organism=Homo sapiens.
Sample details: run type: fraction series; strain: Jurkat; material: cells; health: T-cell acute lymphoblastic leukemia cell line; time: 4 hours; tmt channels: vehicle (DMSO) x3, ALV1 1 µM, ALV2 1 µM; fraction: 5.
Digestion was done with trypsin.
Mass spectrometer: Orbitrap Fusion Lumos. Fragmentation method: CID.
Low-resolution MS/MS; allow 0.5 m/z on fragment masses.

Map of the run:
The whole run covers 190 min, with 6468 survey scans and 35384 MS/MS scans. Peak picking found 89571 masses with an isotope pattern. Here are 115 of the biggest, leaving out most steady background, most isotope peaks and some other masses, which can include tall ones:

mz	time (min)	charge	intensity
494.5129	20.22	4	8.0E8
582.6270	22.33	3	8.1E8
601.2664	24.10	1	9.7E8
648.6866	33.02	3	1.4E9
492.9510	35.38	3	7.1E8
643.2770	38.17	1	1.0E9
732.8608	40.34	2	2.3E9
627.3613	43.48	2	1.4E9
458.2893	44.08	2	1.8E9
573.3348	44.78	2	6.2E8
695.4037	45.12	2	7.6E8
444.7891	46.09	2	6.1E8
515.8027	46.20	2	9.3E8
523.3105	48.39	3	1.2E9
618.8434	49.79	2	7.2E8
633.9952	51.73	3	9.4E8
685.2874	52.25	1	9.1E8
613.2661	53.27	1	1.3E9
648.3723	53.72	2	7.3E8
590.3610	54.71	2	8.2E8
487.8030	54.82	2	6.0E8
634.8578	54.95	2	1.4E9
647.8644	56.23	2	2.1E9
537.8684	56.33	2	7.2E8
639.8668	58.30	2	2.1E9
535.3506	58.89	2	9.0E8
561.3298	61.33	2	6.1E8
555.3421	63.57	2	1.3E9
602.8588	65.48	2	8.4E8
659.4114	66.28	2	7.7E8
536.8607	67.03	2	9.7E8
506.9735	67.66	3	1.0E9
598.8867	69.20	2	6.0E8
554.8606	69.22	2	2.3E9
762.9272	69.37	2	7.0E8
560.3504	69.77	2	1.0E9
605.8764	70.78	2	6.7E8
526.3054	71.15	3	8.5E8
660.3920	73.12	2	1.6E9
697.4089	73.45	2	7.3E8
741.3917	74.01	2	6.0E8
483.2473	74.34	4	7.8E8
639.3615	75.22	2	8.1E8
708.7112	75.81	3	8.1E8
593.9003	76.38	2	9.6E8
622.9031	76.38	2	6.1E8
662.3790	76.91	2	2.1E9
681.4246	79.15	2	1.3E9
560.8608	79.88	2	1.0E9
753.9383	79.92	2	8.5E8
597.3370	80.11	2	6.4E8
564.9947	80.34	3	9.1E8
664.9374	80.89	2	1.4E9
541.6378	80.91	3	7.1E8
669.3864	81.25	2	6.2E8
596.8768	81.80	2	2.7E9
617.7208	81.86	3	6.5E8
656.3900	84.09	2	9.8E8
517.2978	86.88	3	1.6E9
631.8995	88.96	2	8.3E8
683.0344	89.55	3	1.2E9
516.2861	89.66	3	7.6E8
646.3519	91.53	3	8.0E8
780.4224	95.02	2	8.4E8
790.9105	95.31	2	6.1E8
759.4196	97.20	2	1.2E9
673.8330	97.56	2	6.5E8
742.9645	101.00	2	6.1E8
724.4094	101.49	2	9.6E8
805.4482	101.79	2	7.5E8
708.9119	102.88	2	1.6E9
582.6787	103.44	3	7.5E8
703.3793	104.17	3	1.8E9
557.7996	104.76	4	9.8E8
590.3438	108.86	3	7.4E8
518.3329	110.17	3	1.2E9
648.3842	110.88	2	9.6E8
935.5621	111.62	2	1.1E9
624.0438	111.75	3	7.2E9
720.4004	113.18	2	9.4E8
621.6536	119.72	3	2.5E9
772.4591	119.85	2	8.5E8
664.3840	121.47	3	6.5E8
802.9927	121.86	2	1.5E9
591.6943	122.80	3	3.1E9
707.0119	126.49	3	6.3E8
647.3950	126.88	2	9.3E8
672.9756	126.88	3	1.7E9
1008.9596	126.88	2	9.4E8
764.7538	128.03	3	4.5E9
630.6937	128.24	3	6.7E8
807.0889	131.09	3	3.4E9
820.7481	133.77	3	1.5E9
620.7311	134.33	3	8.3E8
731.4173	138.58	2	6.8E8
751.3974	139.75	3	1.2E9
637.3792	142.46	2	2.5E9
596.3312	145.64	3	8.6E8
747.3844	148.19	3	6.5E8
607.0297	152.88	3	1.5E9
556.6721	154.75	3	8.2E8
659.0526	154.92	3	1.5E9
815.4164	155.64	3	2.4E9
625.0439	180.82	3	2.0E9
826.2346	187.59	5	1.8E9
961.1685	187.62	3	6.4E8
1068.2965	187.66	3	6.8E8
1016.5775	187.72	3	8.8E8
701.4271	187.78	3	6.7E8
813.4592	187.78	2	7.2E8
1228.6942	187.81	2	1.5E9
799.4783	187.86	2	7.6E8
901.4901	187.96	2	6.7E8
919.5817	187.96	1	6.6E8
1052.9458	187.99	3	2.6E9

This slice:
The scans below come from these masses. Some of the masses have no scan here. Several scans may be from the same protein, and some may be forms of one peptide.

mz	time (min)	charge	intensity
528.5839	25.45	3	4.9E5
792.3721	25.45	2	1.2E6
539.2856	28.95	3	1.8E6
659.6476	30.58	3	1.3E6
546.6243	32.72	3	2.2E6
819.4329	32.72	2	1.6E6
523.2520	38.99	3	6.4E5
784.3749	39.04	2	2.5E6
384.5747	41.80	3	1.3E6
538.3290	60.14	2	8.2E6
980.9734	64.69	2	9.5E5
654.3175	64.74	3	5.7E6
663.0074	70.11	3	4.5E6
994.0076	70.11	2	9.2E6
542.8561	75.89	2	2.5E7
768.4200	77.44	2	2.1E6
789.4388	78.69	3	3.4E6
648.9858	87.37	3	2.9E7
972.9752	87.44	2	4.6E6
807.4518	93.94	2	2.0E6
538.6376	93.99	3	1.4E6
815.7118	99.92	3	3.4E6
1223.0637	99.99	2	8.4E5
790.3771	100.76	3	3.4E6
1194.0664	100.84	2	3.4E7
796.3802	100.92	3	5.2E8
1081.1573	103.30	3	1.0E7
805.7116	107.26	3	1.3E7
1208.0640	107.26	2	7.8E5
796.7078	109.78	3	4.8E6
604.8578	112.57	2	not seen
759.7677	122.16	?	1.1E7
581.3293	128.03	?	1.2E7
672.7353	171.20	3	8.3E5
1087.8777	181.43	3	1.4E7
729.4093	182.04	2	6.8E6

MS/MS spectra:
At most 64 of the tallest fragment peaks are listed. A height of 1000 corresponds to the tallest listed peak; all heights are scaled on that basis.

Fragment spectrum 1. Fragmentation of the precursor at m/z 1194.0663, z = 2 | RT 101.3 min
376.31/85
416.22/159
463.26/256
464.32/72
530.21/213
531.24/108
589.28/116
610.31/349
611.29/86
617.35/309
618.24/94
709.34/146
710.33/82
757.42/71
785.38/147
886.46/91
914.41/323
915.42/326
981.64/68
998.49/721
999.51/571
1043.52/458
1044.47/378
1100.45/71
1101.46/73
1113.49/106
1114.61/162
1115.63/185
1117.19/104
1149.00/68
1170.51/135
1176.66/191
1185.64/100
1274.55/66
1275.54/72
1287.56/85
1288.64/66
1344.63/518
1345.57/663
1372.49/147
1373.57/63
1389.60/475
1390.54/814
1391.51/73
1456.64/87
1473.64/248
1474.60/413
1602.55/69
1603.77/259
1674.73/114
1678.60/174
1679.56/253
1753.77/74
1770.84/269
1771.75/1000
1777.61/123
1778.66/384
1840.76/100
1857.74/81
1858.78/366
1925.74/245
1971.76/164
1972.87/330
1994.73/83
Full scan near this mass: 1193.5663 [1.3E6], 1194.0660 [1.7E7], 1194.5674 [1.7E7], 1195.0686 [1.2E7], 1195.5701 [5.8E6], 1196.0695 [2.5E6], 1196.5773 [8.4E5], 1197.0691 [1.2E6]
Annotated peaks:
376.31: y1 +K[+229.1629]
463.26: y2 +S
610.31: y3 +F
709.34: y4 +V
998.49: y6 +C[+57.0215]E
1113.49: y7 +D
1287.56: y9 +SS
1344.63: y10 +G
1473.64: y11 +E
1602.55: y12 +E
1770.84: y14 +PA
1857.74: y15 +S
1971.76: y16 +N
416.22: b1 +[+229.1629]-W
530.21: b2 +N
617.35: b3 +S
785.38: b5 +PA
914.41: b6 +E
1043.52: b7 +E
1100.45: b8 +G
1274.55: b10 +SS
1389.60: b11 +D
1678.60: b13 +C[+57.0215]E
1777.61: b14 +V
981.64: y6-NH3
1456.64: y11-NH3
1753.77: y14-NH3
1840.76: y15-NH3
1170.51: b9-NH3
1372.49: b11-NH3
1994.73: b16-NH3
589.28: a3
757.42: a5
886.46: a6
464.32: y2 M+1
611.29: y3 M+1
618.24: b3 M+1
710.33: y4 M+1
999.51: y6 M+1
1044.47: b7 M+1
1288.64: y9 M+1
1373.57: b11-NH3 M+1
ID: [+229.1629]-WNSPAEEGSSDC[+57.0215]EVFSK[+229.1629]
Certainty: 0.99
Other possibilities: none
Protein: Heat shock 70 kDa protein 4 (HSPA4, P34932)

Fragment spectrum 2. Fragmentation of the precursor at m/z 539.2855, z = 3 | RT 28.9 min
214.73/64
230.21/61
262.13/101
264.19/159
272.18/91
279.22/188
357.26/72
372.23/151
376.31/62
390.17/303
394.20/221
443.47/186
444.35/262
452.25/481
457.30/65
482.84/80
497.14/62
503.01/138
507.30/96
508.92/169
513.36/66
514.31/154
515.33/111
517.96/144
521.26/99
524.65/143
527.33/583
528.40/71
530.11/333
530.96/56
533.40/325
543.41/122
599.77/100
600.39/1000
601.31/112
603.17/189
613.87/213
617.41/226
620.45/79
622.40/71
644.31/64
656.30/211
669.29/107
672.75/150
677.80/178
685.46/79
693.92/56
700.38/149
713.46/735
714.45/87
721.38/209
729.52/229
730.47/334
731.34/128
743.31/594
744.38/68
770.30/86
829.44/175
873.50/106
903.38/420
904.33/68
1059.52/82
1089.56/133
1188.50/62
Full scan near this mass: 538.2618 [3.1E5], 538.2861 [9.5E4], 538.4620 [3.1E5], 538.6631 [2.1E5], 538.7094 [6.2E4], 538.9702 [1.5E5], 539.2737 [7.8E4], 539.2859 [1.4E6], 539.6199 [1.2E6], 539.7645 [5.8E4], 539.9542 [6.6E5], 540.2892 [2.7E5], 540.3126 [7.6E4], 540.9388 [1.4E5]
Annotated peaks:
262.13: y2 +SR
390.17: y3 +Q
527.33: y4 +H
264.19: y4 2+
656.30: y5 +E
743.31: y6 +S
903.38: y7 +C[+57.0215]
452.25: y7 2+
508.92: y8 2+ +I
444.35: b2 +[+229.1629]-TL
543.41: b3 +V
600.39: b4 +G
713.46: b5 +I
357.26: b5 2+
873.50: b6 +C[+57.0215]
1089.56: b8 +SE
613.87: b9 2+ +H
677.80: b10 2+ +Q
721.38: b11 2+ +S
685.46: a5
372.23: y6 2+ or y3-H2O
669.29: b10-NH3 2+ or b10-H2O 2+
533.40: precursor-H2O 3+
528.40: y4 M+1
601.31: b4 M+1
714.45: b5 M+1
744.38: y6 M+1
904.33: y7 M+1
ID: [+229.1629]-TLVGIC[+57.0215]SEHQSR
Certainty: 0.99
Other possibilities: none
Protein: Protein unc-45 homolog A (UNC45A, Q9H3U1)

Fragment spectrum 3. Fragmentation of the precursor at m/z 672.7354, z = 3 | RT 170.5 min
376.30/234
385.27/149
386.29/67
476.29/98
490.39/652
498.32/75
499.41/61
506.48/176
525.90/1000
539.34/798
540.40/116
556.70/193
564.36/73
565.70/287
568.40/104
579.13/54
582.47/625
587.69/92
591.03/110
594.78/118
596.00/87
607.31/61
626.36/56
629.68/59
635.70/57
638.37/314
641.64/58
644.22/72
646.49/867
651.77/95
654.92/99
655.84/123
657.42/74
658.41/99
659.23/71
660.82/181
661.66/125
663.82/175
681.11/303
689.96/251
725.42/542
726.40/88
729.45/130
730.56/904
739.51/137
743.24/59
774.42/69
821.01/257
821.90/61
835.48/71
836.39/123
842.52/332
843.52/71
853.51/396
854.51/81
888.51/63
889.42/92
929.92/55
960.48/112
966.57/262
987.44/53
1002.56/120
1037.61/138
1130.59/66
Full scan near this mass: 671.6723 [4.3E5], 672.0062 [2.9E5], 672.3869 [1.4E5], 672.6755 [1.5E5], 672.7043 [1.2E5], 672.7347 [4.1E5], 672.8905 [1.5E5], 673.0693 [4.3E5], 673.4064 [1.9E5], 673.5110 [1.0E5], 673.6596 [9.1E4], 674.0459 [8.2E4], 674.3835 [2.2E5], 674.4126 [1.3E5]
Annotated peaks:
376.30: y1 +K[+229.1629]
539.34: y2 +Y
638.37: y3 +V
725.42: y4 +S
853.51: y5 +Q
966.57: y6 +L
1037.61: y7 +A
658.41: b4
729.45: b5 +A
842.52: b6 +L
490.39: b7 2+ +H
525.90: b8 2+ +A
582.47: b9 2+ +L
646.49: b10 2+ +Q
689.96: b11 2+ +S
739.51: b12 2+ +V
821.01: b13 2+ +Y
681.11: b11-H2O 2+
730.56: b12-H2O 2+
540.40: y2 M+1
726.40: y4 M+1
843.52: b6 M+1
854.51: y5 M+1
ID: [+229.1629]-VTVEALHALQSVYK[+229.1629]
Certainty: 0.99
Other possibilities: none
Protein: Protein fantom (RPGRIP1L, Q68CZ1)

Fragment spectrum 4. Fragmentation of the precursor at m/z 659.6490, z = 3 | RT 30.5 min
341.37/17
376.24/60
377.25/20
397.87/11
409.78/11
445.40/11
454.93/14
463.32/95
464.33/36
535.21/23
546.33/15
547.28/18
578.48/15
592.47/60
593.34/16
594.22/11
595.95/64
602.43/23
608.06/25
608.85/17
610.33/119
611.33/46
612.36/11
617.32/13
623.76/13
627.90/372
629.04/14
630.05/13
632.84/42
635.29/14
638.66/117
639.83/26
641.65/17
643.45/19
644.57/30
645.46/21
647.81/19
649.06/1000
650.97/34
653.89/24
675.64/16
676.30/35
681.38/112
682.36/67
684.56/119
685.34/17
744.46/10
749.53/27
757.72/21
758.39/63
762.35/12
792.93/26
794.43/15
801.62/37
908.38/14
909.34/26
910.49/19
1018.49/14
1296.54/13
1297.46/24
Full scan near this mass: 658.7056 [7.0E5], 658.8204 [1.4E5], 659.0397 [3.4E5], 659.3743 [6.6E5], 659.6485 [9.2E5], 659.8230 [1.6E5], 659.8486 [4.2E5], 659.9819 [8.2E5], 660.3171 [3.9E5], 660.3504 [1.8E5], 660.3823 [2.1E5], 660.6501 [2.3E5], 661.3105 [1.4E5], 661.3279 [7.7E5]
Annotated peaks:
376.24: y1 +K[+229.1629]
463.32: y2 +S
610.33: y3 +M[+15.9949]
681.38: y4 +A
602.43: b4
909.34: b6 +C[+57.0215]M[+15.9949]
1296.54: b9 +C[+57.0215]NL
649.06: b9 2+
684.56: b10 2+ +A
757.72: b11 2+ +M[+15.9949]
801.62: b12 2+ +S
377.25: y1 M+1
464.33: y2 M+1
611.33: y3 M+1
910.49: b6 M+1
ID: [+229.1629]-AATEC[+57.0215]M[+15.9949]C[+57.0215]NLAM[+15.9949]SK[+229.1629]
Certainty: 0.99
Other possibilities: none
Protein: Protein unc-45 homolog A (UNC45A, Q9H3U1)

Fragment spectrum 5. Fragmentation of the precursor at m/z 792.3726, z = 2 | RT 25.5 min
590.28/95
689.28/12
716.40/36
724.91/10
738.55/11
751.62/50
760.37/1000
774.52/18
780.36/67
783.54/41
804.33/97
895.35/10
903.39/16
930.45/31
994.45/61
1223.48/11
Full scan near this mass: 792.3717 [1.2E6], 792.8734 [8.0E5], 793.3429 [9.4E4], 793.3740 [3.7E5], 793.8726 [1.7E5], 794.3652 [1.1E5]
Annotated peaks:
780.36: y7
994.45: y9 +VD
590.28: b3 +[+229.1629]-MND
689.28: b4 +V
804.33: b5 +D
903.39: b6 +V
783.54: precursor-H2O 2+
ID: [+229.1629]-MNDVDVSGTM[+15.9949]NR
Certainty: 0.90
Other possibilities: none
Protein: Heat shock 70 kDa protein 4 (HSPA4, P34932)

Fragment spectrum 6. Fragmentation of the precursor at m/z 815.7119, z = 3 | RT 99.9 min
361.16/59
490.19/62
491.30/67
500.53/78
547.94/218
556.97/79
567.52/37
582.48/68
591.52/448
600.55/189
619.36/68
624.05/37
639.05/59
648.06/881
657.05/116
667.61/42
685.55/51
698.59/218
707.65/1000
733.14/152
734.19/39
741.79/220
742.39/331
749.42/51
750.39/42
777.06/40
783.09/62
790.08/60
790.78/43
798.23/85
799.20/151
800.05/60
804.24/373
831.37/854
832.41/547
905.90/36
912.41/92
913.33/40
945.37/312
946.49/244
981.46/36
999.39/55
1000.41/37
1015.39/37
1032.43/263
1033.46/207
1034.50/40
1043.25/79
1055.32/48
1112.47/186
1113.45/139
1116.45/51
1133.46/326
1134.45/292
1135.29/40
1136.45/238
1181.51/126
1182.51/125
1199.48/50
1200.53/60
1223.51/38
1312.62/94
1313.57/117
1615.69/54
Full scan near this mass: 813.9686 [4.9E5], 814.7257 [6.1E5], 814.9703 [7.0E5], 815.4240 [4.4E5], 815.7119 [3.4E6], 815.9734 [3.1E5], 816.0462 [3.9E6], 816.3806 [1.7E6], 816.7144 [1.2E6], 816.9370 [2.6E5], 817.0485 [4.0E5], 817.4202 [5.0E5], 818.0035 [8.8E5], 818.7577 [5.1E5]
Annotated peaks:
361.16: y2 +WR
490.19: y3 +E
619.36: y4 +E
831.37: y6 +PD
945.37: y7 +N
1032.43: y8 +S
1133.46: y9 +T
624.05: y10 2+ +I
749.42: b5
912.41: b6 +Y
999.39: b7 +S
1112.47: b8 +L
1199.48: b9 +S
600.55: b9 2+
1312.62: b10 +I
657.05: b10 2+
707.65: b11 2+ +T
1136.45: b18 2+
1015.39: y8-NH3
1116.45: y9-NH3
981.46: b7-H2O
1181.51: b9-H2O
591.52: b9-H2O 2+
648.06: b10-H2O 2+
698.59: b11-H2O 2+
741.79: b12-H2O 2+
832.41: y6 M+1
913.33: b6 M+1
1000.41: b7 M+1
1033.46: y8 M+1
1113.45: b8 M+1
1134.45: y9 M+1
ID: [+229.1629]-QSSGC[+57.0215]YSLSITSNPDEEWR
Certainty: 0.99
Other possibilities: none
Protein: Sentrin-specific protease 7 (SENP7, Q9BQF6)

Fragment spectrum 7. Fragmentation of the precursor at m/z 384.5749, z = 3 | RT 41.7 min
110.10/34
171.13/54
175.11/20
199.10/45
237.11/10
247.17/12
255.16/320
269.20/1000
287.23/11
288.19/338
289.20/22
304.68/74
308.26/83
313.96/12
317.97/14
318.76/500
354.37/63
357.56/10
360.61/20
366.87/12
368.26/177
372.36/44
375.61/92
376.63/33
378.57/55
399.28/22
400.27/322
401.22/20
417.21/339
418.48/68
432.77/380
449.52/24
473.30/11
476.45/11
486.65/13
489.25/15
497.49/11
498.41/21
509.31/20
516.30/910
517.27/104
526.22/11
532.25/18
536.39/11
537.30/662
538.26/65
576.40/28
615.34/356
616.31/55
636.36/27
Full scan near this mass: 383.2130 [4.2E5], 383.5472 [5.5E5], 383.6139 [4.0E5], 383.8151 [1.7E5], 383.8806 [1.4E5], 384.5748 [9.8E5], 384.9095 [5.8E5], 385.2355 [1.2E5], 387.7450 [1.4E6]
Annotated peaks:
288.19: y2 +IR
417.21: y3 +E
516.30: y4 +V
615.34: y5 +V
308.26: y5 2+
400.27: b2 +[+229.1629]-GL
537.30: b3 +H
269.20: b3 2+
636.36: b4 +V
318.76: b4 2+
368.26: b5 2+ +V
432.77: b6 2+ +E
399.28: y3-H2O
509.31: a3
110.10: immonium H
401.22: b2 M+1
517.27: y4 M+1
538.26: b3 M+1
616.31: y5 M+1
ID: [+229.1629]-GLHVVEIR
Certainty: 0.99
Other possibilities: none
Protein: Small ribosomal subunit protein uS5m (MRPS5, P82675)

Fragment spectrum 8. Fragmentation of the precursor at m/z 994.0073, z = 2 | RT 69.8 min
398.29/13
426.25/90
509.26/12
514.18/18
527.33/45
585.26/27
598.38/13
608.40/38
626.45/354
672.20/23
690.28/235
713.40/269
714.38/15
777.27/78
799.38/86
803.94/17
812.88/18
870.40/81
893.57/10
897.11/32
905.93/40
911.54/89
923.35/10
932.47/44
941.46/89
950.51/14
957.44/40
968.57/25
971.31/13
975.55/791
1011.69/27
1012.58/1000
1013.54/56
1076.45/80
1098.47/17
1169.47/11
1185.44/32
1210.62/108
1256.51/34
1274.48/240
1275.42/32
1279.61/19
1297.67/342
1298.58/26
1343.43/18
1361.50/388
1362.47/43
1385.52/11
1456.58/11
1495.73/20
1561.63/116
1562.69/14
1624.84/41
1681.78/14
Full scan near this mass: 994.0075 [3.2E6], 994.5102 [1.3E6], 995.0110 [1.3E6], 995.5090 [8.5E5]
Annotated peaks:
690.28: y7
777.27: y8 +S
975.55: y10 +PT
1076.45: y11 +T
1274.48: y13 +PT
1361.50: y14 +S
1561.63: y16 +TV
426.25: b2 +[+229.1629]-PV
527.33: b3 +T
626.45: b4 +V
713.40: b5 +S
911.54: b7 +PT
1012.58: b8 +T
1210.62: b10 +PT
1297.67: b11 +S
1624.84: b14 +PTE
672.20: y7-H2O
957.44: y10-H2O
1256.51: y13-H2O
509.26: b3-H2O
608.40: b4-H2O
398.29: a2
714.38: b5 M+1
1013.54: b8 M+1
1275.42: y13 M+1
1298.58: b11 M+1
1362.47: y14 M+1
1562.69: y16 M+1
ID: [+229.1629]-PVTVSPTTPTSPTEGEAS
Certainty: 0.99
Other possibilities: none
Protein: Cytoplasmic dynein 1 light intermediate chain 1 (DYNC1LI1, Q9Y6G9)

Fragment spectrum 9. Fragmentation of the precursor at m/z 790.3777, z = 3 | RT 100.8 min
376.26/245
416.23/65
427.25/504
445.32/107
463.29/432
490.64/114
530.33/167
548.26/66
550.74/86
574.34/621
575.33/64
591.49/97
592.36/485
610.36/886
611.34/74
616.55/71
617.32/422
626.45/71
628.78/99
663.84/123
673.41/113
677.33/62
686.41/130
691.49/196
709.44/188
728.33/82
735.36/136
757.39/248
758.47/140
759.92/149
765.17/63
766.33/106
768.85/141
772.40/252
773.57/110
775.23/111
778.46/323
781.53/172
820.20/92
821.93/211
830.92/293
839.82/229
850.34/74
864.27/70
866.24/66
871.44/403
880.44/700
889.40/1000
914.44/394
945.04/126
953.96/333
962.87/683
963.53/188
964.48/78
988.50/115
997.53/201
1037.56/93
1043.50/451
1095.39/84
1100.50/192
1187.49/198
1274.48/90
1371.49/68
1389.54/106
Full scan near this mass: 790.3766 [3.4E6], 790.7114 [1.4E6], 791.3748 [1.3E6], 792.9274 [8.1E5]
Annotated peaks: none
ID: unassigned

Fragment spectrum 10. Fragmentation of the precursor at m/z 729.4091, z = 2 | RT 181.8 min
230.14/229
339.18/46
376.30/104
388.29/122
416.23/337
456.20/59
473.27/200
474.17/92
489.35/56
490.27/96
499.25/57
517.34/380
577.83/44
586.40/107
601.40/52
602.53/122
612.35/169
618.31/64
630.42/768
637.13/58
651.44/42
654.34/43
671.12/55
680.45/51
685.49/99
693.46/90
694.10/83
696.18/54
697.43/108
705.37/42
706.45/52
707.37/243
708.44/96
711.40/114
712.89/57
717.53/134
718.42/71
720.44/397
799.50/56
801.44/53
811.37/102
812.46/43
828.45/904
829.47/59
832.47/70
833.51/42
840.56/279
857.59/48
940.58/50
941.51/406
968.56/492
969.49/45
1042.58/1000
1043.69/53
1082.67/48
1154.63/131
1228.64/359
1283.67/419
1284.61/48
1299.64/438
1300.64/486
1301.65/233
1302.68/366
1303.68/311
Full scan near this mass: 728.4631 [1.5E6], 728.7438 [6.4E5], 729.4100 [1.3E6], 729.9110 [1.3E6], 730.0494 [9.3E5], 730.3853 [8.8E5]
Annotated peaks:
490.27: y3 +WER
618.31: y4 +Q
828.45: y6 +PL
941.51: y7 +L
1042.58: y8 +T
416.23: b1 +[+229.1629]-W
517.34: b2 +T
630.42: b3 +L
840.56: b5 +PL
968.56: b6 +Q
1154.63: b7 +W
1283.67: b8 +E
473.27: y3-NH3
601.40: y4-NH3
811.37: y6-NH3
499.25: b2-H2O
612.35: b3-H2O
388.29: a1
489.35: a2
602.53: a3
940.58: a6
720.44: precursor-H2O 2+
812.46: y6-NH3 M+1
829.47: y6 M+1
969.49: b6 M+1
1043.69: y8 M+1
1284.61: b8 M+1
ID: [+229.1629]-WTLPLQWER
Certainty: 0.99
Other possibilities: none
Protein: Sentrin-specific protease 7 (SENP7, Q9BQF6)

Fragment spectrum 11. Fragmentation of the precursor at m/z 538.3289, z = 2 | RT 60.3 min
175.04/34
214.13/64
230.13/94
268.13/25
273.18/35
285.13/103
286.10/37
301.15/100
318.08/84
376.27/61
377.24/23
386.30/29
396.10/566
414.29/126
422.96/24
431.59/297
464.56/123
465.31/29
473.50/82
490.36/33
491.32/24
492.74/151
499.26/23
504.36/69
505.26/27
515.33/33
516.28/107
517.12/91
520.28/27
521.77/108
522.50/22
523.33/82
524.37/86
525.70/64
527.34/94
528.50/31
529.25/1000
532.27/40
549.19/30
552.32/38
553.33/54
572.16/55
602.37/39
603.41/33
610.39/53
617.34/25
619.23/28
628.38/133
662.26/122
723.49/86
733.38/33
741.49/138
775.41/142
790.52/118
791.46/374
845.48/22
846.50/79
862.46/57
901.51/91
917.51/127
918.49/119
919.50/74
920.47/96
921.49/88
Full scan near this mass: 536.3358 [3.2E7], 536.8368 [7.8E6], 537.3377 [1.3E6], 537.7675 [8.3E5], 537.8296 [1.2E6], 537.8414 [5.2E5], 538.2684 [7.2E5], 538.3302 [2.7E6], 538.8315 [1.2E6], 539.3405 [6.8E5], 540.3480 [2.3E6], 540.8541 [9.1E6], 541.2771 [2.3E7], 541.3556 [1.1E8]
Annotated peaks:
175.04: y1 +R
549.19: y4 +TIC[+57.0215]
662.26: y5 +I
775.41: y6 +I
301.15: b1 +[+229.1629]-A
414.29: b2 +I
527.34: b3 +I
628.38: b4 +T
741.49: b5 +I
901.51: b6 +C[+57.0215]
318.08: y2-NH3
532.27: y4-NH3
396.10: b2-H2O
610.39: b4-H2O
723.49: b5-H2O
273.18: a1
386.30: a2
499.26: a3
529.25: precursor-H2O 2+
528.50: b3 M+1
ID: [+229.1629]-AIITIC[+57.0215]R
Certainty: 0.85
Other possibilities: none
Protein: Small ribosomal subunit protein uS5m (MRPS5, P82675)

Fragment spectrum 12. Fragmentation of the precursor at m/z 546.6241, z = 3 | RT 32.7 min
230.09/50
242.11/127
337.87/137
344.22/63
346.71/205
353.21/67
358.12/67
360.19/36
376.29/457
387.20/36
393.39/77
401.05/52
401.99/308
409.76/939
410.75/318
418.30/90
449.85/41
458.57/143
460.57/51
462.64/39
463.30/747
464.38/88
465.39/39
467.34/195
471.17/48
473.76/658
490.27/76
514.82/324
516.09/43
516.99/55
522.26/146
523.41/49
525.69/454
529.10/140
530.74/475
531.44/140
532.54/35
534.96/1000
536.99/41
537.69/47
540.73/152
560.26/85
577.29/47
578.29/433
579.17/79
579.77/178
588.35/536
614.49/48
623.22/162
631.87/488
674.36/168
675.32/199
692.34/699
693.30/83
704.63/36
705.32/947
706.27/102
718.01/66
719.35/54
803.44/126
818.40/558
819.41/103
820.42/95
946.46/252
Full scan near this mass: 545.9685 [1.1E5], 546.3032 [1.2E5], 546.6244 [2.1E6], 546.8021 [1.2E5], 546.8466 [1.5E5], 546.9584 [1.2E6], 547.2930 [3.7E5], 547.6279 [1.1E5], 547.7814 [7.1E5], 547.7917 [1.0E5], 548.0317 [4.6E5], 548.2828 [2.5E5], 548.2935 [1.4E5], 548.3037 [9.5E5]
Annotated peaks:
376.29: y1 +K[+229.1629]
463.30: y2 +S
578.29: y3 +D
692.34: y4 +N
346.71: y4 2+
467.34: y6 2+ +LQ
531.44: y7 2+ +Q
490.27: b2 +[+229.1629]-ME
577.29: b3 +S
705.32: b4 +Q
818.40: b5 +L
409.76: b5 2+
946.46: b6 +Q
473.76: b6 2+
530.74: b7 2+ +N
588.35: b8 2+ +D
631.87: b9 2+ +S
674.36: y4-H2O
675.32: y4-NH3
560.26: y3-H2O or b3-NH3
540.73: precursor-H2O 3+
464.38: y2 M+1
579.17: y3 M+1
693.30: y4 M+1
706.27: b4 M+1
819.41: b5 M+1
ID: [+229.1629]-MESQLQNDSK[+229.1629]
Certainty: 0.99
Other possibilities: none
Protein: Structural maintenance of chromosomes protein 4 (SMC4, Q9NTJ3)

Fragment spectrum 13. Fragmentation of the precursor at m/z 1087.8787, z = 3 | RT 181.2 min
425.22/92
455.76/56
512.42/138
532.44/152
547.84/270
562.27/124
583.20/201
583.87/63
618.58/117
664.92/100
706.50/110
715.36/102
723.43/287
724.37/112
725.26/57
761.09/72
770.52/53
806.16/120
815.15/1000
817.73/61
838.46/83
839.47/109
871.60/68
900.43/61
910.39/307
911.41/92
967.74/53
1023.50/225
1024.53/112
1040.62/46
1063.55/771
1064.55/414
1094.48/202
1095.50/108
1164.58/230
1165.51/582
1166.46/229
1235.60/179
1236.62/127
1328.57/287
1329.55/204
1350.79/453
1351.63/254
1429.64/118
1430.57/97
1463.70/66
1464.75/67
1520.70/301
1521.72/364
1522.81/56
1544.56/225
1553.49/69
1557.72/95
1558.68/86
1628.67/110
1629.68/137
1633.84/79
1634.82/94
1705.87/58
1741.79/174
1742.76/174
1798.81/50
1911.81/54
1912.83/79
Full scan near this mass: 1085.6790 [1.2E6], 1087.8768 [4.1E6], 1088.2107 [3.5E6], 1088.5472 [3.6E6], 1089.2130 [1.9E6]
Annotated peaks:
425.22: y3 +LHR
723.43: y6 +QAV
838.46: y7 +D
1063.55: y9 +PQ
532.44: y9 2+
1164.58: y10 +T
1235.60: y11 +A
618.58: y11 2+
1463.70: y13 +LD
1520.70: y14 +G
761.09: y14 2+
1633.84: y15 +L
817.73: y15 2+
967.74: y18 2+ +TQA
562.27: b3 +[+229.1629]-C[+57.0215]GD
839.47: b6 +YGG
910.39: b7 +A
455.76: b7 2+
1023.50: b8 +L
512.42: b8 2+
1094.48: b9 +A
547.84: b9 2+
1165.51: b10 +A
1328.57: b11 +Y
664.92: b11 2+
1429.64: b12 +T
715.36: b12 2+
1557.72: b13 +Q
1628.67: b14 +A
815.15: b14 2+
1741.79: b15 +L
871.60: b15 2+
1798.81: b16 +G
1911.81: b17 +L
1544.56: b28 2+
1350.79: y26 2+ or y12
724.37: y6 M+1
911.41: b7 M+1
1024.53: b8 M+1
1064.55: y9 M+1
1095.50: b9 M+1
1166.46: b10 M+1
1236.62: y11 M+1
1329.55: b11 M+1
1430.57: b12 M+1
1464.75: y13 M+1
1558.68: b13 M+1
1629.68: b14 M+1
1634.82: y15 M+1
1742.76: b15 M+1
ID: [+229.1629]-C[+57.0215]GDYGGALAAYTQALGLDATPQDQAVLHR
Certainty: 0.99
Other possibilities: none
Protein: Protein unc-45 homolog A (UNC45A, Q9H3U1)

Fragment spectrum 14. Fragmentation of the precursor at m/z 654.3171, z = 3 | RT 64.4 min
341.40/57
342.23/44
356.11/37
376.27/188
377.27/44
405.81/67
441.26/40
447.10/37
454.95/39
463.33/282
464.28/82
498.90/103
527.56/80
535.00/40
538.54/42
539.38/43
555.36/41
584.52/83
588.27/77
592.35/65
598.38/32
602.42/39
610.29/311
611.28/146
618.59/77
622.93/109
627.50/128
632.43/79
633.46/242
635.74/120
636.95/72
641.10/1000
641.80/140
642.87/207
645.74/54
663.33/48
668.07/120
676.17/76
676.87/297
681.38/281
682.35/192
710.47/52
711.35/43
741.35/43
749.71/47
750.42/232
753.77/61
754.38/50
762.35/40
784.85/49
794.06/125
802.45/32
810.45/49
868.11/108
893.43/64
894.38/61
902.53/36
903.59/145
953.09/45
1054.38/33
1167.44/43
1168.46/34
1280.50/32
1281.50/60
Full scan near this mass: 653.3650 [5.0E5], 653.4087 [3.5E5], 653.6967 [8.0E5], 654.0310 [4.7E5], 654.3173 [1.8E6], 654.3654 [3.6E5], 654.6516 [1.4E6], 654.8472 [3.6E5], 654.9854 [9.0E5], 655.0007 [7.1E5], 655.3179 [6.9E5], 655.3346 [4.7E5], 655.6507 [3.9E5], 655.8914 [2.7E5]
Relative to scan 4, the neutral mass is about 16.00 Da lighter. Shared peaks include that scan's b4, y1, y2, y3 and y4. Shifted by that mass, divided by the ion's charge: that scan's b6 to 893.43, b9 to 1280.50, b9 2+ to 641.10.
Annotated peaks:
376.27: y1 +K[+229.1629]
463.33: y2 +S
610.29: y3 +M[+15.9949]
681.38: y4 +A
454.95: y6 2+ +NL
535.00: y7 2+ +C[+57.0215]
602.42: b4
762.35: b5 +C[+57.0215]
893.43: b6 +M
1167.44: b8 +C[+57.0215]N
584.52: b8 2+
1280.50: b9 +L
641.10: b9 2+
592.35: y3-H2O
663.33: y4-H2O
377.27: y1 M+1
464.28: y2 M+1
611.28: y3 M+1
1168.46: b8 M+1
ID: [+229.1629]-AATEC[+57.0215]MC[+57.0215]NLAM[+15.9949]SK[+229.1629]
Certainty: 0.99
Other possibilities: none
Protein: Protein unc-45 homolog A (UNC45A, Q9H3U1)

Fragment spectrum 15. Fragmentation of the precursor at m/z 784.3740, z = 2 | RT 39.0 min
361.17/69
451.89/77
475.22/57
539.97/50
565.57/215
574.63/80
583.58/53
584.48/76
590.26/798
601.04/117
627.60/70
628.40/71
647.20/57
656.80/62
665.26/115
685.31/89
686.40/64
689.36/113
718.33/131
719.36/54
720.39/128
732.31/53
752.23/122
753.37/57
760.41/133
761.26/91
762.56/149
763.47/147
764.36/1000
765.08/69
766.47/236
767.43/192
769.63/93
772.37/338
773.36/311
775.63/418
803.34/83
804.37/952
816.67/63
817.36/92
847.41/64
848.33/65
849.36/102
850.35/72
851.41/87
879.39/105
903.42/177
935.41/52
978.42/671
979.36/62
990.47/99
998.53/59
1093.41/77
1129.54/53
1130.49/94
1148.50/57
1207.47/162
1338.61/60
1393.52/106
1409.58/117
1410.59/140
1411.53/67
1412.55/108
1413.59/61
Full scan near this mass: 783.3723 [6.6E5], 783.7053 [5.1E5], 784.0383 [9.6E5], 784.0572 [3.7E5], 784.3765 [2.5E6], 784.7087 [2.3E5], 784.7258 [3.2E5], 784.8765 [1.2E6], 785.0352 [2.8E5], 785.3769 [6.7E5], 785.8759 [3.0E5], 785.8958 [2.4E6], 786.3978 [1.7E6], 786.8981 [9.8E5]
Compared with scan 5, the neutral mass is about 16.00 Da lighter. The peaks in common include scan 5's b3, b4, b5 and b6. Moved by the same mass: scan 5's y7 to 764.36, y9 to 978.42.
Annotated peaks:
665.26: y6
764.36: y7 +V
879.39: y8 +D
978.42: y9 +V
1093.41: y10 +D
1207.47: y11 +N
361.17: b1 +[+229.1629]-M
475.22: b2 +N
590.26: b3 +D
689.36: b4 +V
804.37: b5 +D
903.42: b6 +V
990.47: b7 +S
1148.50: b9 +GT
1393.52: b11 +MN
647.20: y6-H2O
1130.49: b9-H2O
775.63: precursor-H2O 2+
979.36: y9 M+1
ID: [+229.1629]-MNDVDVSGTMNR
Certainty: 0.99
Other possibilities: none
Protein: Heat shock 70 kDa protein 4 (HSPA4, P34932)

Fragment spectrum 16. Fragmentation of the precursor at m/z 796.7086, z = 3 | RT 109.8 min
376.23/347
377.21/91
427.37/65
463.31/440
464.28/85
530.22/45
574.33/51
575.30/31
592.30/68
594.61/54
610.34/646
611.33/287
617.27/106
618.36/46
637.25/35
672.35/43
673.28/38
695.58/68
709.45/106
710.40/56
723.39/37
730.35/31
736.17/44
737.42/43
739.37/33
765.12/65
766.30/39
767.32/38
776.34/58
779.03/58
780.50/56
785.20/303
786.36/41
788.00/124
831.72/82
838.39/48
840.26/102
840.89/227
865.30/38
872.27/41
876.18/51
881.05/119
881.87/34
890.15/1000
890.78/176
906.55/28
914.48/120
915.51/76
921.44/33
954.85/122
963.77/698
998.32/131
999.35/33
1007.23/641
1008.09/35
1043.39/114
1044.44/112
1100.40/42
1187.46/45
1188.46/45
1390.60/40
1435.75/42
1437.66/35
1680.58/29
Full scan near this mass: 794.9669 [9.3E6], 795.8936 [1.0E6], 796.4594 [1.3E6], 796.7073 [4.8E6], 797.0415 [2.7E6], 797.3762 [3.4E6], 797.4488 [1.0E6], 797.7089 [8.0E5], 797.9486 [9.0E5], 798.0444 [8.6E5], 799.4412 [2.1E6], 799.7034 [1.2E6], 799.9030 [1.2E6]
Annotated peaks:
376.23: y1 +K[+229.1629]
463.31: y2 +S
610.34: y3 +F
709.45: y4 +V
838.39: y5 +E
1188.46: b9
1390.60: b11 +SD
840.26: b13 2+ +C[+57.0215]E
890.15: b14 2+ +V
963.77: b15 2+ +F
1007.23: b16 2+ +S
881.05: b14-H2O 2+
831.72: b13-H2O 2+ or b13-NH3 2+
954.85: b15-H2O 2+ or b15-NH3 2+
377.21: y1 M+1
464.28: y2 M+1
611.33: y3 M+1
710.40: y4 M+1
ID: [+229.1629]-WN[+0.9840]SPAEEGSSDC[+57.0215]EVFSK[+229.1629]
Certainty: 0.25
Other possibilities: none
Protein: Heat shock 70 kDa protein 4 (HSPA4, P34932), if the peptide is right

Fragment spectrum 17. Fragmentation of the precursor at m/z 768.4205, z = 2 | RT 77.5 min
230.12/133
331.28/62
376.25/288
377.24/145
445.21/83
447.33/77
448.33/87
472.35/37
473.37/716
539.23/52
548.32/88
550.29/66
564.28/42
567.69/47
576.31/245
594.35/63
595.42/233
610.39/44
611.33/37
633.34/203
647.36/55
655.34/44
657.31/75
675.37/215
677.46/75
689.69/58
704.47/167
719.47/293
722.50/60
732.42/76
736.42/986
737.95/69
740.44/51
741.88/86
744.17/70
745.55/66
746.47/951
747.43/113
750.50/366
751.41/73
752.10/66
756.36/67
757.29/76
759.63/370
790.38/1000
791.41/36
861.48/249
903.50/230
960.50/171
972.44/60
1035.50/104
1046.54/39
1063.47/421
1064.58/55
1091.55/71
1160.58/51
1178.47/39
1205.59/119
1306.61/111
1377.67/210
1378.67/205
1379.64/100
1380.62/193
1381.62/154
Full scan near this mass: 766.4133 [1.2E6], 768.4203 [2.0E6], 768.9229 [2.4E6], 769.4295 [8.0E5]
Annotated peaks:
376.25: y1 +K[+229.1629]
473.37: y2 +P
633.34: y3 +C[+57.0215]
746.47: y4 +L
861.48: y5 +D
960.50: y6 +V
1091.55: y7 +M
1205.59: y8 +N
331.28: b1 +[+229.1629]-T
445.21: b2 +N
576.31: b3 +M
675.37: b4 +V
790.38: b5 +D
903.50: b6 +L
1063.47: b7 +C[+57.0215]
1160.58: b8 +P
594.35: y8-H2O 2+
657.31: b4-H2O
1046.54: b7-NH3
548.32: a3
647.36: a4
1035.50: a7
759.63: precursor-H2O 2+
747.43: y4 M+1
791.41: b5 M+1
1064.58: b7 M+1
ID: [+229.1629]-TNMVDLC[+57.0215]PK[+229.1629]
Certainty: 0.99
Other possibilities: none
Protein: Sentrin-specific protease 7 (SENP7, Q9BQF6)

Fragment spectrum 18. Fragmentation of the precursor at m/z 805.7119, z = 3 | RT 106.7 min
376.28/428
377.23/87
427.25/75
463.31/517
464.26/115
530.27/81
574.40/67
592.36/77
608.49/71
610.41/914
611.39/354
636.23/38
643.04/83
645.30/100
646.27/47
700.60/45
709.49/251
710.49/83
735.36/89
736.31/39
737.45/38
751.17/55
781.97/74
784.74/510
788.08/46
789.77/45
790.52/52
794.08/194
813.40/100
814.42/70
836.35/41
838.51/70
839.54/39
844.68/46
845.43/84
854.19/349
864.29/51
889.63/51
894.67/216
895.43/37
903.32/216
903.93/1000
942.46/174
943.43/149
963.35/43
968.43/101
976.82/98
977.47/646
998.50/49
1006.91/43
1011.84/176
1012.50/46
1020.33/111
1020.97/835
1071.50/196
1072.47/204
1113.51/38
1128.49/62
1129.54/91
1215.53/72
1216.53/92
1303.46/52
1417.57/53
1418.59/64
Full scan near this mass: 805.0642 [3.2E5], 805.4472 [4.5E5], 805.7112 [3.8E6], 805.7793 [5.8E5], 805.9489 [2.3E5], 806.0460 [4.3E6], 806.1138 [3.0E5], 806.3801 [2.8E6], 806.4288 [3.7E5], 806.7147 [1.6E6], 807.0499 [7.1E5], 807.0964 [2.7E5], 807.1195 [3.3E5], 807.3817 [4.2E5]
Relative to scan 1, this peptide measures about 28.00 Da heavier. Shared peaks include that scan's b2, y1, y2, y3, y4, y6 and y7. Moved by the same mass: that scan's b3 to 645.30, b5 to 813.40, b6 to 942.46, b7 to 1071.50, b8 to 1128.49.
Annotated peaks:
376.28: y1 +K[+229.1629]
463.31: y2 +S
610.41: y3 +F
709.49: y4 +V
838.51: y5 +E
998.50: y6 +C[+57.0215]
1113.51: y7 +D
530.27: b2 +[+229.1629]-WN
645.30: b3 +S[+27.9949]
813.40: b5 +PA
942.46: b6 +E
1071.50: b7 +E
1128.49: b8 +G
1215.53: b9 +S
608.49: b9 2+
1417.57: b11 +SD
854.19: b13 2+ +C[+57.0215]E
903.32: b14 2+ +V
976.82: b15 2+ +F
1020.33: b16 2+ +S
643.04: b10-H2O 2+
894.67: b14-H2O 2+
377.23: y1 M+1
464.26: y2 M+1
611.39: y3 M+1
646.27: b3 M+1
710.49: y4 M+1
839.54: y5 M+1
ID: [+229.1629]-WNS[+27.9949]PAEEGSSDC[+57.0215]EVFSK[+229.1629]
Certainty: 0.90
Other possibilities: none
Protein: Heat shock 70 kDa protein 4 (HSPA4, P34932)

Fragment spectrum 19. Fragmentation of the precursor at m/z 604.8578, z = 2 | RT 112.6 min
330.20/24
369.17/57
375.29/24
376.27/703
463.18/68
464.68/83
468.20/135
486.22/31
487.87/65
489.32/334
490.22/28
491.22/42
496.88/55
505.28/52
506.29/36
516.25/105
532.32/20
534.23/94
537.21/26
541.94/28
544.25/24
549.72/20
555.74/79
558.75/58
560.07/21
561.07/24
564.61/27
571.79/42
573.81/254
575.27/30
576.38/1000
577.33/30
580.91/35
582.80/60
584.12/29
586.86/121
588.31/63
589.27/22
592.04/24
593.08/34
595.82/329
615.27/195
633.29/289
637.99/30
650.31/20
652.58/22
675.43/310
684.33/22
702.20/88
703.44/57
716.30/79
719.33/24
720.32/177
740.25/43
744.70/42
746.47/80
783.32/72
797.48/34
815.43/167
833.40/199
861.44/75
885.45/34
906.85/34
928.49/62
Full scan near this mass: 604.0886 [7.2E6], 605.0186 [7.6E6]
Annotated peaks:
376.27: y1 +K[+229.1629]
489.32: y2 +L
576.38: y3 +S
675.43: y4 +V
746.47: y5 +A
861.44: y6 +D
463.18: b4
534.23: b5 +A
633.29: b6 +V
720.32: b7 +S
833.40: b8 +L
330.20: b3-H2O
516.25: b5-H2O
615.27: b6-H2O
815.43: b8-H2O
595.82: precursor-H2O 2+
490.22: y2 M+1
577.33: y3 M+1
ID: FSLDAVSLK[+229.1629]
Certainty: 0.99
Other possibilities: none
Protein: Cytoplasmic dynein 1 light intermediate chain 1 (DYNC1LI1, Q9Y6G9)

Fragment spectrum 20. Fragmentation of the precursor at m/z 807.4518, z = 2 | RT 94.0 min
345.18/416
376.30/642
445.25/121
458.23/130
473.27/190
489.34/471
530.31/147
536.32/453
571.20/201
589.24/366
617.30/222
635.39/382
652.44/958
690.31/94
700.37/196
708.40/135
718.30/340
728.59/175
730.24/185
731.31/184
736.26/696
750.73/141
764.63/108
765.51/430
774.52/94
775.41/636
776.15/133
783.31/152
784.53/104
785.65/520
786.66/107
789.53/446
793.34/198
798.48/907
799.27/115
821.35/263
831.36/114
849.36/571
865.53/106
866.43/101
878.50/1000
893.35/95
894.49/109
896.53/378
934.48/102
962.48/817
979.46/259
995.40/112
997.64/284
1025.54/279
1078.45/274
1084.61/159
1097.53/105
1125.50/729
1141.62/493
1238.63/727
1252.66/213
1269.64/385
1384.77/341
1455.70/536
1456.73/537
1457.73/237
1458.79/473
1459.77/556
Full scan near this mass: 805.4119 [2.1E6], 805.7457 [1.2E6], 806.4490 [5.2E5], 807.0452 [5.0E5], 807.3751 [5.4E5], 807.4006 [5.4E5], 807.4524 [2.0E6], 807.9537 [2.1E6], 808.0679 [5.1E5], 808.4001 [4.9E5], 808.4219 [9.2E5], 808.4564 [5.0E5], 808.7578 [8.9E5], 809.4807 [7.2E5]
Annotated peaks:
376.30: y1 +K[+229.1629]
489.34: y2 +L
652.44: y3 +Y
765.51: y4 +I
896.53: y5 +M
997.64: y6 +T
1084.61: y7 +S
1141.62: y8 +G
1269.64: y9 +Q
345.18: b1 +[+229.1629]-D
473.27: b2 +Q
530.31: b3 +G
617.30: b4 +S
718.30: b5 +T
849.36: b6 +M
962.48: b7 +I
1125.50: b8 +Y
1238.63: b9 +L
1252.66: y9-NH3
700.37: b5-H2O
831.36: b6-H2O
445.25: a2
690.31: a5
821.35: a6
934.48: a7
1097.53: a8
635.39: y9 2+ or y3-NH3
798.48: precursor-H2O 2+
ID: [+229.1629]-DQGSTMIYLK[+229.1629]
Certainty: 0.99
Other possibilities: none
Protein: 3'-5' RNA nuclease TATDN2 (TATDN2, Q93075)

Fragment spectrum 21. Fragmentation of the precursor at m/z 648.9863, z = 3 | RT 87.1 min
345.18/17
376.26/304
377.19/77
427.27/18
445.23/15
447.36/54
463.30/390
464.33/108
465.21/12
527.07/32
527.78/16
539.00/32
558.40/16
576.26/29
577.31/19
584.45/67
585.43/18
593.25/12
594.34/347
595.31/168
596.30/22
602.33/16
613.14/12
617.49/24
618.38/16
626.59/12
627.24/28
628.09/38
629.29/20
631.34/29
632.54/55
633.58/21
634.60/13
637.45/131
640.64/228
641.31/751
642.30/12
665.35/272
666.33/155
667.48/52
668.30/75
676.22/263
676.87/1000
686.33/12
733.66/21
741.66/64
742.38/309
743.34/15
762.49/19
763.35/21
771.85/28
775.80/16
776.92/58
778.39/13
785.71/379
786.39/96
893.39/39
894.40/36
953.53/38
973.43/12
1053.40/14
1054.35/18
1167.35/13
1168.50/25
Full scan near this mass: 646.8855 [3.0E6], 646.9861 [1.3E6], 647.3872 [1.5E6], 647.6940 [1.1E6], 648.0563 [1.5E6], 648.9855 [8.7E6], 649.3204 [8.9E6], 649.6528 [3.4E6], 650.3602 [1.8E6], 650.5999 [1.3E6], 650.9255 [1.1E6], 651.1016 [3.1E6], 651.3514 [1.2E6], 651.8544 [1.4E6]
Against scan 14, the neutral mass is about 15.99 Da lighter. Recurring here: scan 14's b6, b9 2+, y1 and y2. Shifted by that mass: scan 14's y3 to 594.34, y4 to 665.35.
Annotated peaks:
376.26: y1 +K[+229.1629]
463.30: y2 +S
594.34: y3 +M
665.35: y4 +A
893.39: b6
1053.40: b7 +C[+57.0215]
640.64: b9 2+ +NL
676.22: b10 2+ +A
785.71: b12 2+ +MS
377.19: y1 M+1
464.33: y2 M+1
595.31: y3 M+1
666.33: y4 M+1
ID: [+229.1629]-AATEC[+57.0215]MC[+57.0215]NLAMSK[+229.1629]
Certainty: 0.99
Other possibilities: none
Protein: Protein unc-45 homolog A (UNC45A, Q9H3U1)

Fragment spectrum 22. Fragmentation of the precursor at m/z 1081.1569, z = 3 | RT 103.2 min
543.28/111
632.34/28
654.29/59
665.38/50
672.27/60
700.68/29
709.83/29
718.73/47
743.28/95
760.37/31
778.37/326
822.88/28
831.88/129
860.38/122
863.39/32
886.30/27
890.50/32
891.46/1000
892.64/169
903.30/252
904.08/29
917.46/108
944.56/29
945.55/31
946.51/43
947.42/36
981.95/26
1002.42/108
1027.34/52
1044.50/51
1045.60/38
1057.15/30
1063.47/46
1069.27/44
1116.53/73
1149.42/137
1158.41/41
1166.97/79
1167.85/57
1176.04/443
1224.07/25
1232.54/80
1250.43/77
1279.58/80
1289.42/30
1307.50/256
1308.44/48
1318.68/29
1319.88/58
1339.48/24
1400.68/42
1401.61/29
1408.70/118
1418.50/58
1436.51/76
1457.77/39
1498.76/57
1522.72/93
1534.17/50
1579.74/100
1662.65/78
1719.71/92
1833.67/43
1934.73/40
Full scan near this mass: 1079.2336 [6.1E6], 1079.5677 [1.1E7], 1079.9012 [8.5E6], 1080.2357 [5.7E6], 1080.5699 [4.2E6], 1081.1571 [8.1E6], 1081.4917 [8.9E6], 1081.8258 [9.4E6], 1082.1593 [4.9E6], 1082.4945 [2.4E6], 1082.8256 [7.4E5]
Annotated peaks:
543.28: y4
672.27: y5 +E
743.28: y6 +A
903.30: y7 +C[+57.0215]
1002.42: y8 +V
1149.42: y9 +F
1250.43: y10 +T
1307.50: y11 +G
1436.51: y12 +E
718.73: y12 2+
1662.65: y14 +PE
831.88: y14 2+
1719.71: y15 +G
860.38: y15 2+
1833.67: y16 +N
917.46: y16 2+
981.95: y17 2+ +E
1063.47: y18 2+ +Y
1176.04: y21 2+ +PGA
1339.48: y24 2+ +TLL
665.38: b4
778.37: b5 +L
891.46: b6 +L
1116.53: b9 +PGA
1279.58: b10 +Y
1408.70: b11 +E
1522.72: b12 +N
1579.74: b13 +G
1934.73: b16 +PEE
1498.76: b25 2+
1534.17: b26 2+ +A
886.30: y7-NH3
822.88: y14-H2O 2+
1166.97: y21-H2O 2+
760.37: b5-H2O
892.64: b6 M+1
1308.44: y11 M+1
ID: [+229.1629]-C[+57.0215]SSTLLPGAYENGPEEGTFVC[+57.0215]AEHC[+57.0215]AR
Certainty: 0.99
Other possibilities: none
Protein: MICAL-like protein 1 (MICALL1, Q8N3F8)

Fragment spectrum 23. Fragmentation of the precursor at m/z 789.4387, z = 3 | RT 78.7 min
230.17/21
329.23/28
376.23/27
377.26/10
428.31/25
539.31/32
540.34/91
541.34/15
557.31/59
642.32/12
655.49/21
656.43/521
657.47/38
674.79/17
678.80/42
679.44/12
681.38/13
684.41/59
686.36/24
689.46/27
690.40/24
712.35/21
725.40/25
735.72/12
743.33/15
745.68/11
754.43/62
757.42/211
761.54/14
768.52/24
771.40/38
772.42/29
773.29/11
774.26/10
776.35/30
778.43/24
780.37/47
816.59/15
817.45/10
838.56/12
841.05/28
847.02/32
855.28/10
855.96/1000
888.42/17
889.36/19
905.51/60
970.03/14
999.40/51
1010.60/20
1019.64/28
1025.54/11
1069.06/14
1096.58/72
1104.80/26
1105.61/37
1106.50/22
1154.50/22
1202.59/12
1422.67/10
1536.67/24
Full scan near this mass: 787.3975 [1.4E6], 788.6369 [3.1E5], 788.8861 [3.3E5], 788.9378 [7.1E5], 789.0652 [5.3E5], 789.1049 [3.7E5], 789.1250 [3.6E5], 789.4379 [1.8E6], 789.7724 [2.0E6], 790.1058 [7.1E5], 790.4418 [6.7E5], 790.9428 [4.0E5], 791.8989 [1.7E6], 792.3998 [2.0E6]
Annotated peaks:
557.31: y5
686.36: y6 +E
999.40: y9 +PSE
678.80: y10 2+ +K[+229.1629]
855.96: y13 2+ +PQE
1019.64: y16 2+ +VID
428.31: b2 +[+229.1629]-VV
656.43: b4 +ID
684.41: b8 2+
776.35: b10 2+ +PS
841.05: b11 2+ +E
905.51: b12 2+ +E
1096.58: b16 2+
539.31: y5-H2O
540.34: y5-NH3
847.02: y13-H2O 2+
657.47: b4 M+1
ID: [+229.1629]-VVIDPQEK[+229.1629]PSEEPLGDR
Certainty: 0.99
Other possibilities: none
Protein: 3'-5' RNA nuclease TATDN2 (TATDN2, Q93075)

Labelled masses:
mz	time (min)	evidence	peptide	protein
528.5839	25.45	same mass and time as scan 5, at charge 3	[+229.1629]-MNDVDVSGTM[+15.9949]NR	HSPA4
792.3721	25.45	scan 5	[+229.1629]-MNDVDVSGTM[+15.9949]NR	HSPA4
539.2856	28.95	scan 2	[+229.1629]-TLVGIC[+57.0215]SEHQSR	UNC45A
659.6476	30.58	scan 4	[+229.1629]-AATEC[+57.0215]M[+15.9949]C[+57.0215]NLAM[+15.9949]SK[+229.1629]	UNC45A
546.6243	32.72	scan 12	[+229.1629]-MESQLQNDSK[+229.1629]	SMC4
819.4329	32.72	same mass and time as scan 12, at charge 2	[+229.1629]-MESQLQNDSK[+229.1629]	SMC4
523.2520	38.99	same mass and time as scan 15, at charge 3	[+229.1629]-MNDVDVSGTMNR	HSPA4
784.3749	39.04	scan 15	[+229.1629]-MNDVDVSGTMNR	HSPA4
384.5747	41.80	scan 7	[+229.1629]-GLHVVEIR	MRPS5
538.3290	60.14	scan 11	[+229.1629]-AIITIC[+57.0215]R	MRPS5
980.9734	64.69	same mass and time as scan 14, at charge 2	[+229.1629]-AATEC[+57.0215]MC[+57.0215]NLAM[+15.9949]SK[+229.1629]	UNC45A
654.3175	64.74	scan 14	[+229.1629]-AATEC[+57.0215]MC[+57.0215]NLAM[+15.9949]SK[+229.1629]	UNC45A
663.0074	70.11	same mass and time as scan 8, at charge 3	[+229.1629]-PVTVSPTTPTSPTEGEAS	DYNC1LI1
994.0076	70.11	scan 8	[+229.1629]-PVTVSPTTPTSPTEGEAS	DYNC1LI1
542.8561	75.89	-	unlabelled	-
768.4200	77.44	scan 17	[+229.1629]-TNMVDLC[+57.0215]PK[+229.1629]	SENP7
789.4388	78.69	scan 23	[+229.1629]-VVIDPQEK[+229.1629]PSEEPLGDR	TATDN2
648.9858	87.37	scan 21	[+229.1629]-AATEC[+57.0215]MC[+57.0215]NLAMSK[+229.1629]	UNC45A
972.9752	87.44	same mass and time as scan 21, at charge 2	[+229.1629]-AATEC[+57.0215]MC[+57.0215]NLAMSK[+229.1629]	UNC45A
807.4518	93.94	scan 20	[+229.1629]-DQGSTMIYLK[+229.1629]	TATDN2
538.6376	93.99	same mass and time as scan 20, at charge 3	[+229.1629]-DQGSTMIYLK[+229.1629]	TATDN2
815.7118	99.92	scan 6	[+229.1629]-QSSGC[+57.0215]YSLSITSNPDEEWR	SENP7
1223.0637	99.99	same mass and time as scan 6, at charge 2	[+229.1629]-QSSGC[+57.0215]YSLSITSNPDEEWR	SENP7
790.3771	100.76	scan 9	unlabelled	-
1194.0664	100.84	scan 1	[+229.1629]-WNSPAEEGSSDC[+57.0215]EVFSK[+229.1629]	HSPA4
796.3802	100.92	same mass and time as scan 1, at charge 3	[+229.1629]-WNSPAEEGSSDC[+57.0215]EVFSK[+229.1629]	HSPA4
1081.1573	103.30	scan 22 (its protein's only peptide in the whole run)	[+229.1629]-C[+57.0215]SSTLLPGAYENGPEEGTFVC[+57.0215]AEHC[+57.0215]AR	MICALL1 (rests on one peptide)
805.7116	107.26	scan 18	[+229.1629]-WNS[+27.9949]PAEEGSSDC[+57.0215]EVFSK[+229.1629]	HSPA4
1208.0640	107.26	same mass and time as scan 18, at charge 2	[+229.1629]-WNS[+27.9949]PAEEGSSDC[+57.0215]EVFSK[+229.1629]	HSPA4
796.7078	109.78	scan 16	[+229.1629]-WN[+0.9840]SPAEEGSSDC[+57.0215]EVFSK[+229.1629] (only a guess)	HSPA4, if the peptide is right
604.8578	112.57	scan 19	FSLDAVSLK[+229.1629]	DYNC1LI1
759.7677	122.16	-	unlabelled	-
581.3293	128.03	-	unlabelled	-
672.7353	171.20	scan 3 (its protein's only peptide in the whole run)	[+229.1629]-VTVEALHALQSVYK[+229.1629]	RPGRIP1L (rests on one peptide)
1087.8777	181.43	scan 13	[+229.1629]-C[+57.0215]GDYGGALAAYTQALGLDATPQDQAVLHR	UNC45A
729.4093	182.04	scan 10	[+229.1629]-WTLPLQWER	SENP7

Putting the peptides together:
- Scans 1, 5, 15 and 18: 2 peptides of Heat shock 70 kDa protein 4 (HSPA4, P34932). These scans cover residues 292-303 and 406-422 of its 840 residues. Scan 16 may belong here too.
- Scans 2, 4, 13, 14 and 21: 3 peptides of Protein unc-45 homolog A (UNC45A, Q9H3U1). These scans cover residues 34-62, 218-229 and 794-806 of its 944 residues.
- Scans 6, 10 and 17: 3 peptides of Sentrin-specific protease 7 (SENP7, Q9BQF6). These scans cover residues 57-65, 719-737 and 974-982 of its 1050 residues.
- Scans 7 and 11: 2 peptides of Small ribosomal subunit protein uS5m (MRPS5, P82675). These scans cover residues 319-325 and 367-374 of its 430 residues.
- Scans 8 and 19: 2 peptides of Cytoplasmic dynein 1 light intermediate chain 1 (DYNC1LI1, Q9Y6G9). These scans cover residues 134-142 and 506-523 of its 523 residues.
- Scans 20 and 23: 2 peptides of 3'-5' RNA nuclease TATDN2 (TATDN2, Q93075). These scans cover residues 180-189 and 275-291 of its 761 residues.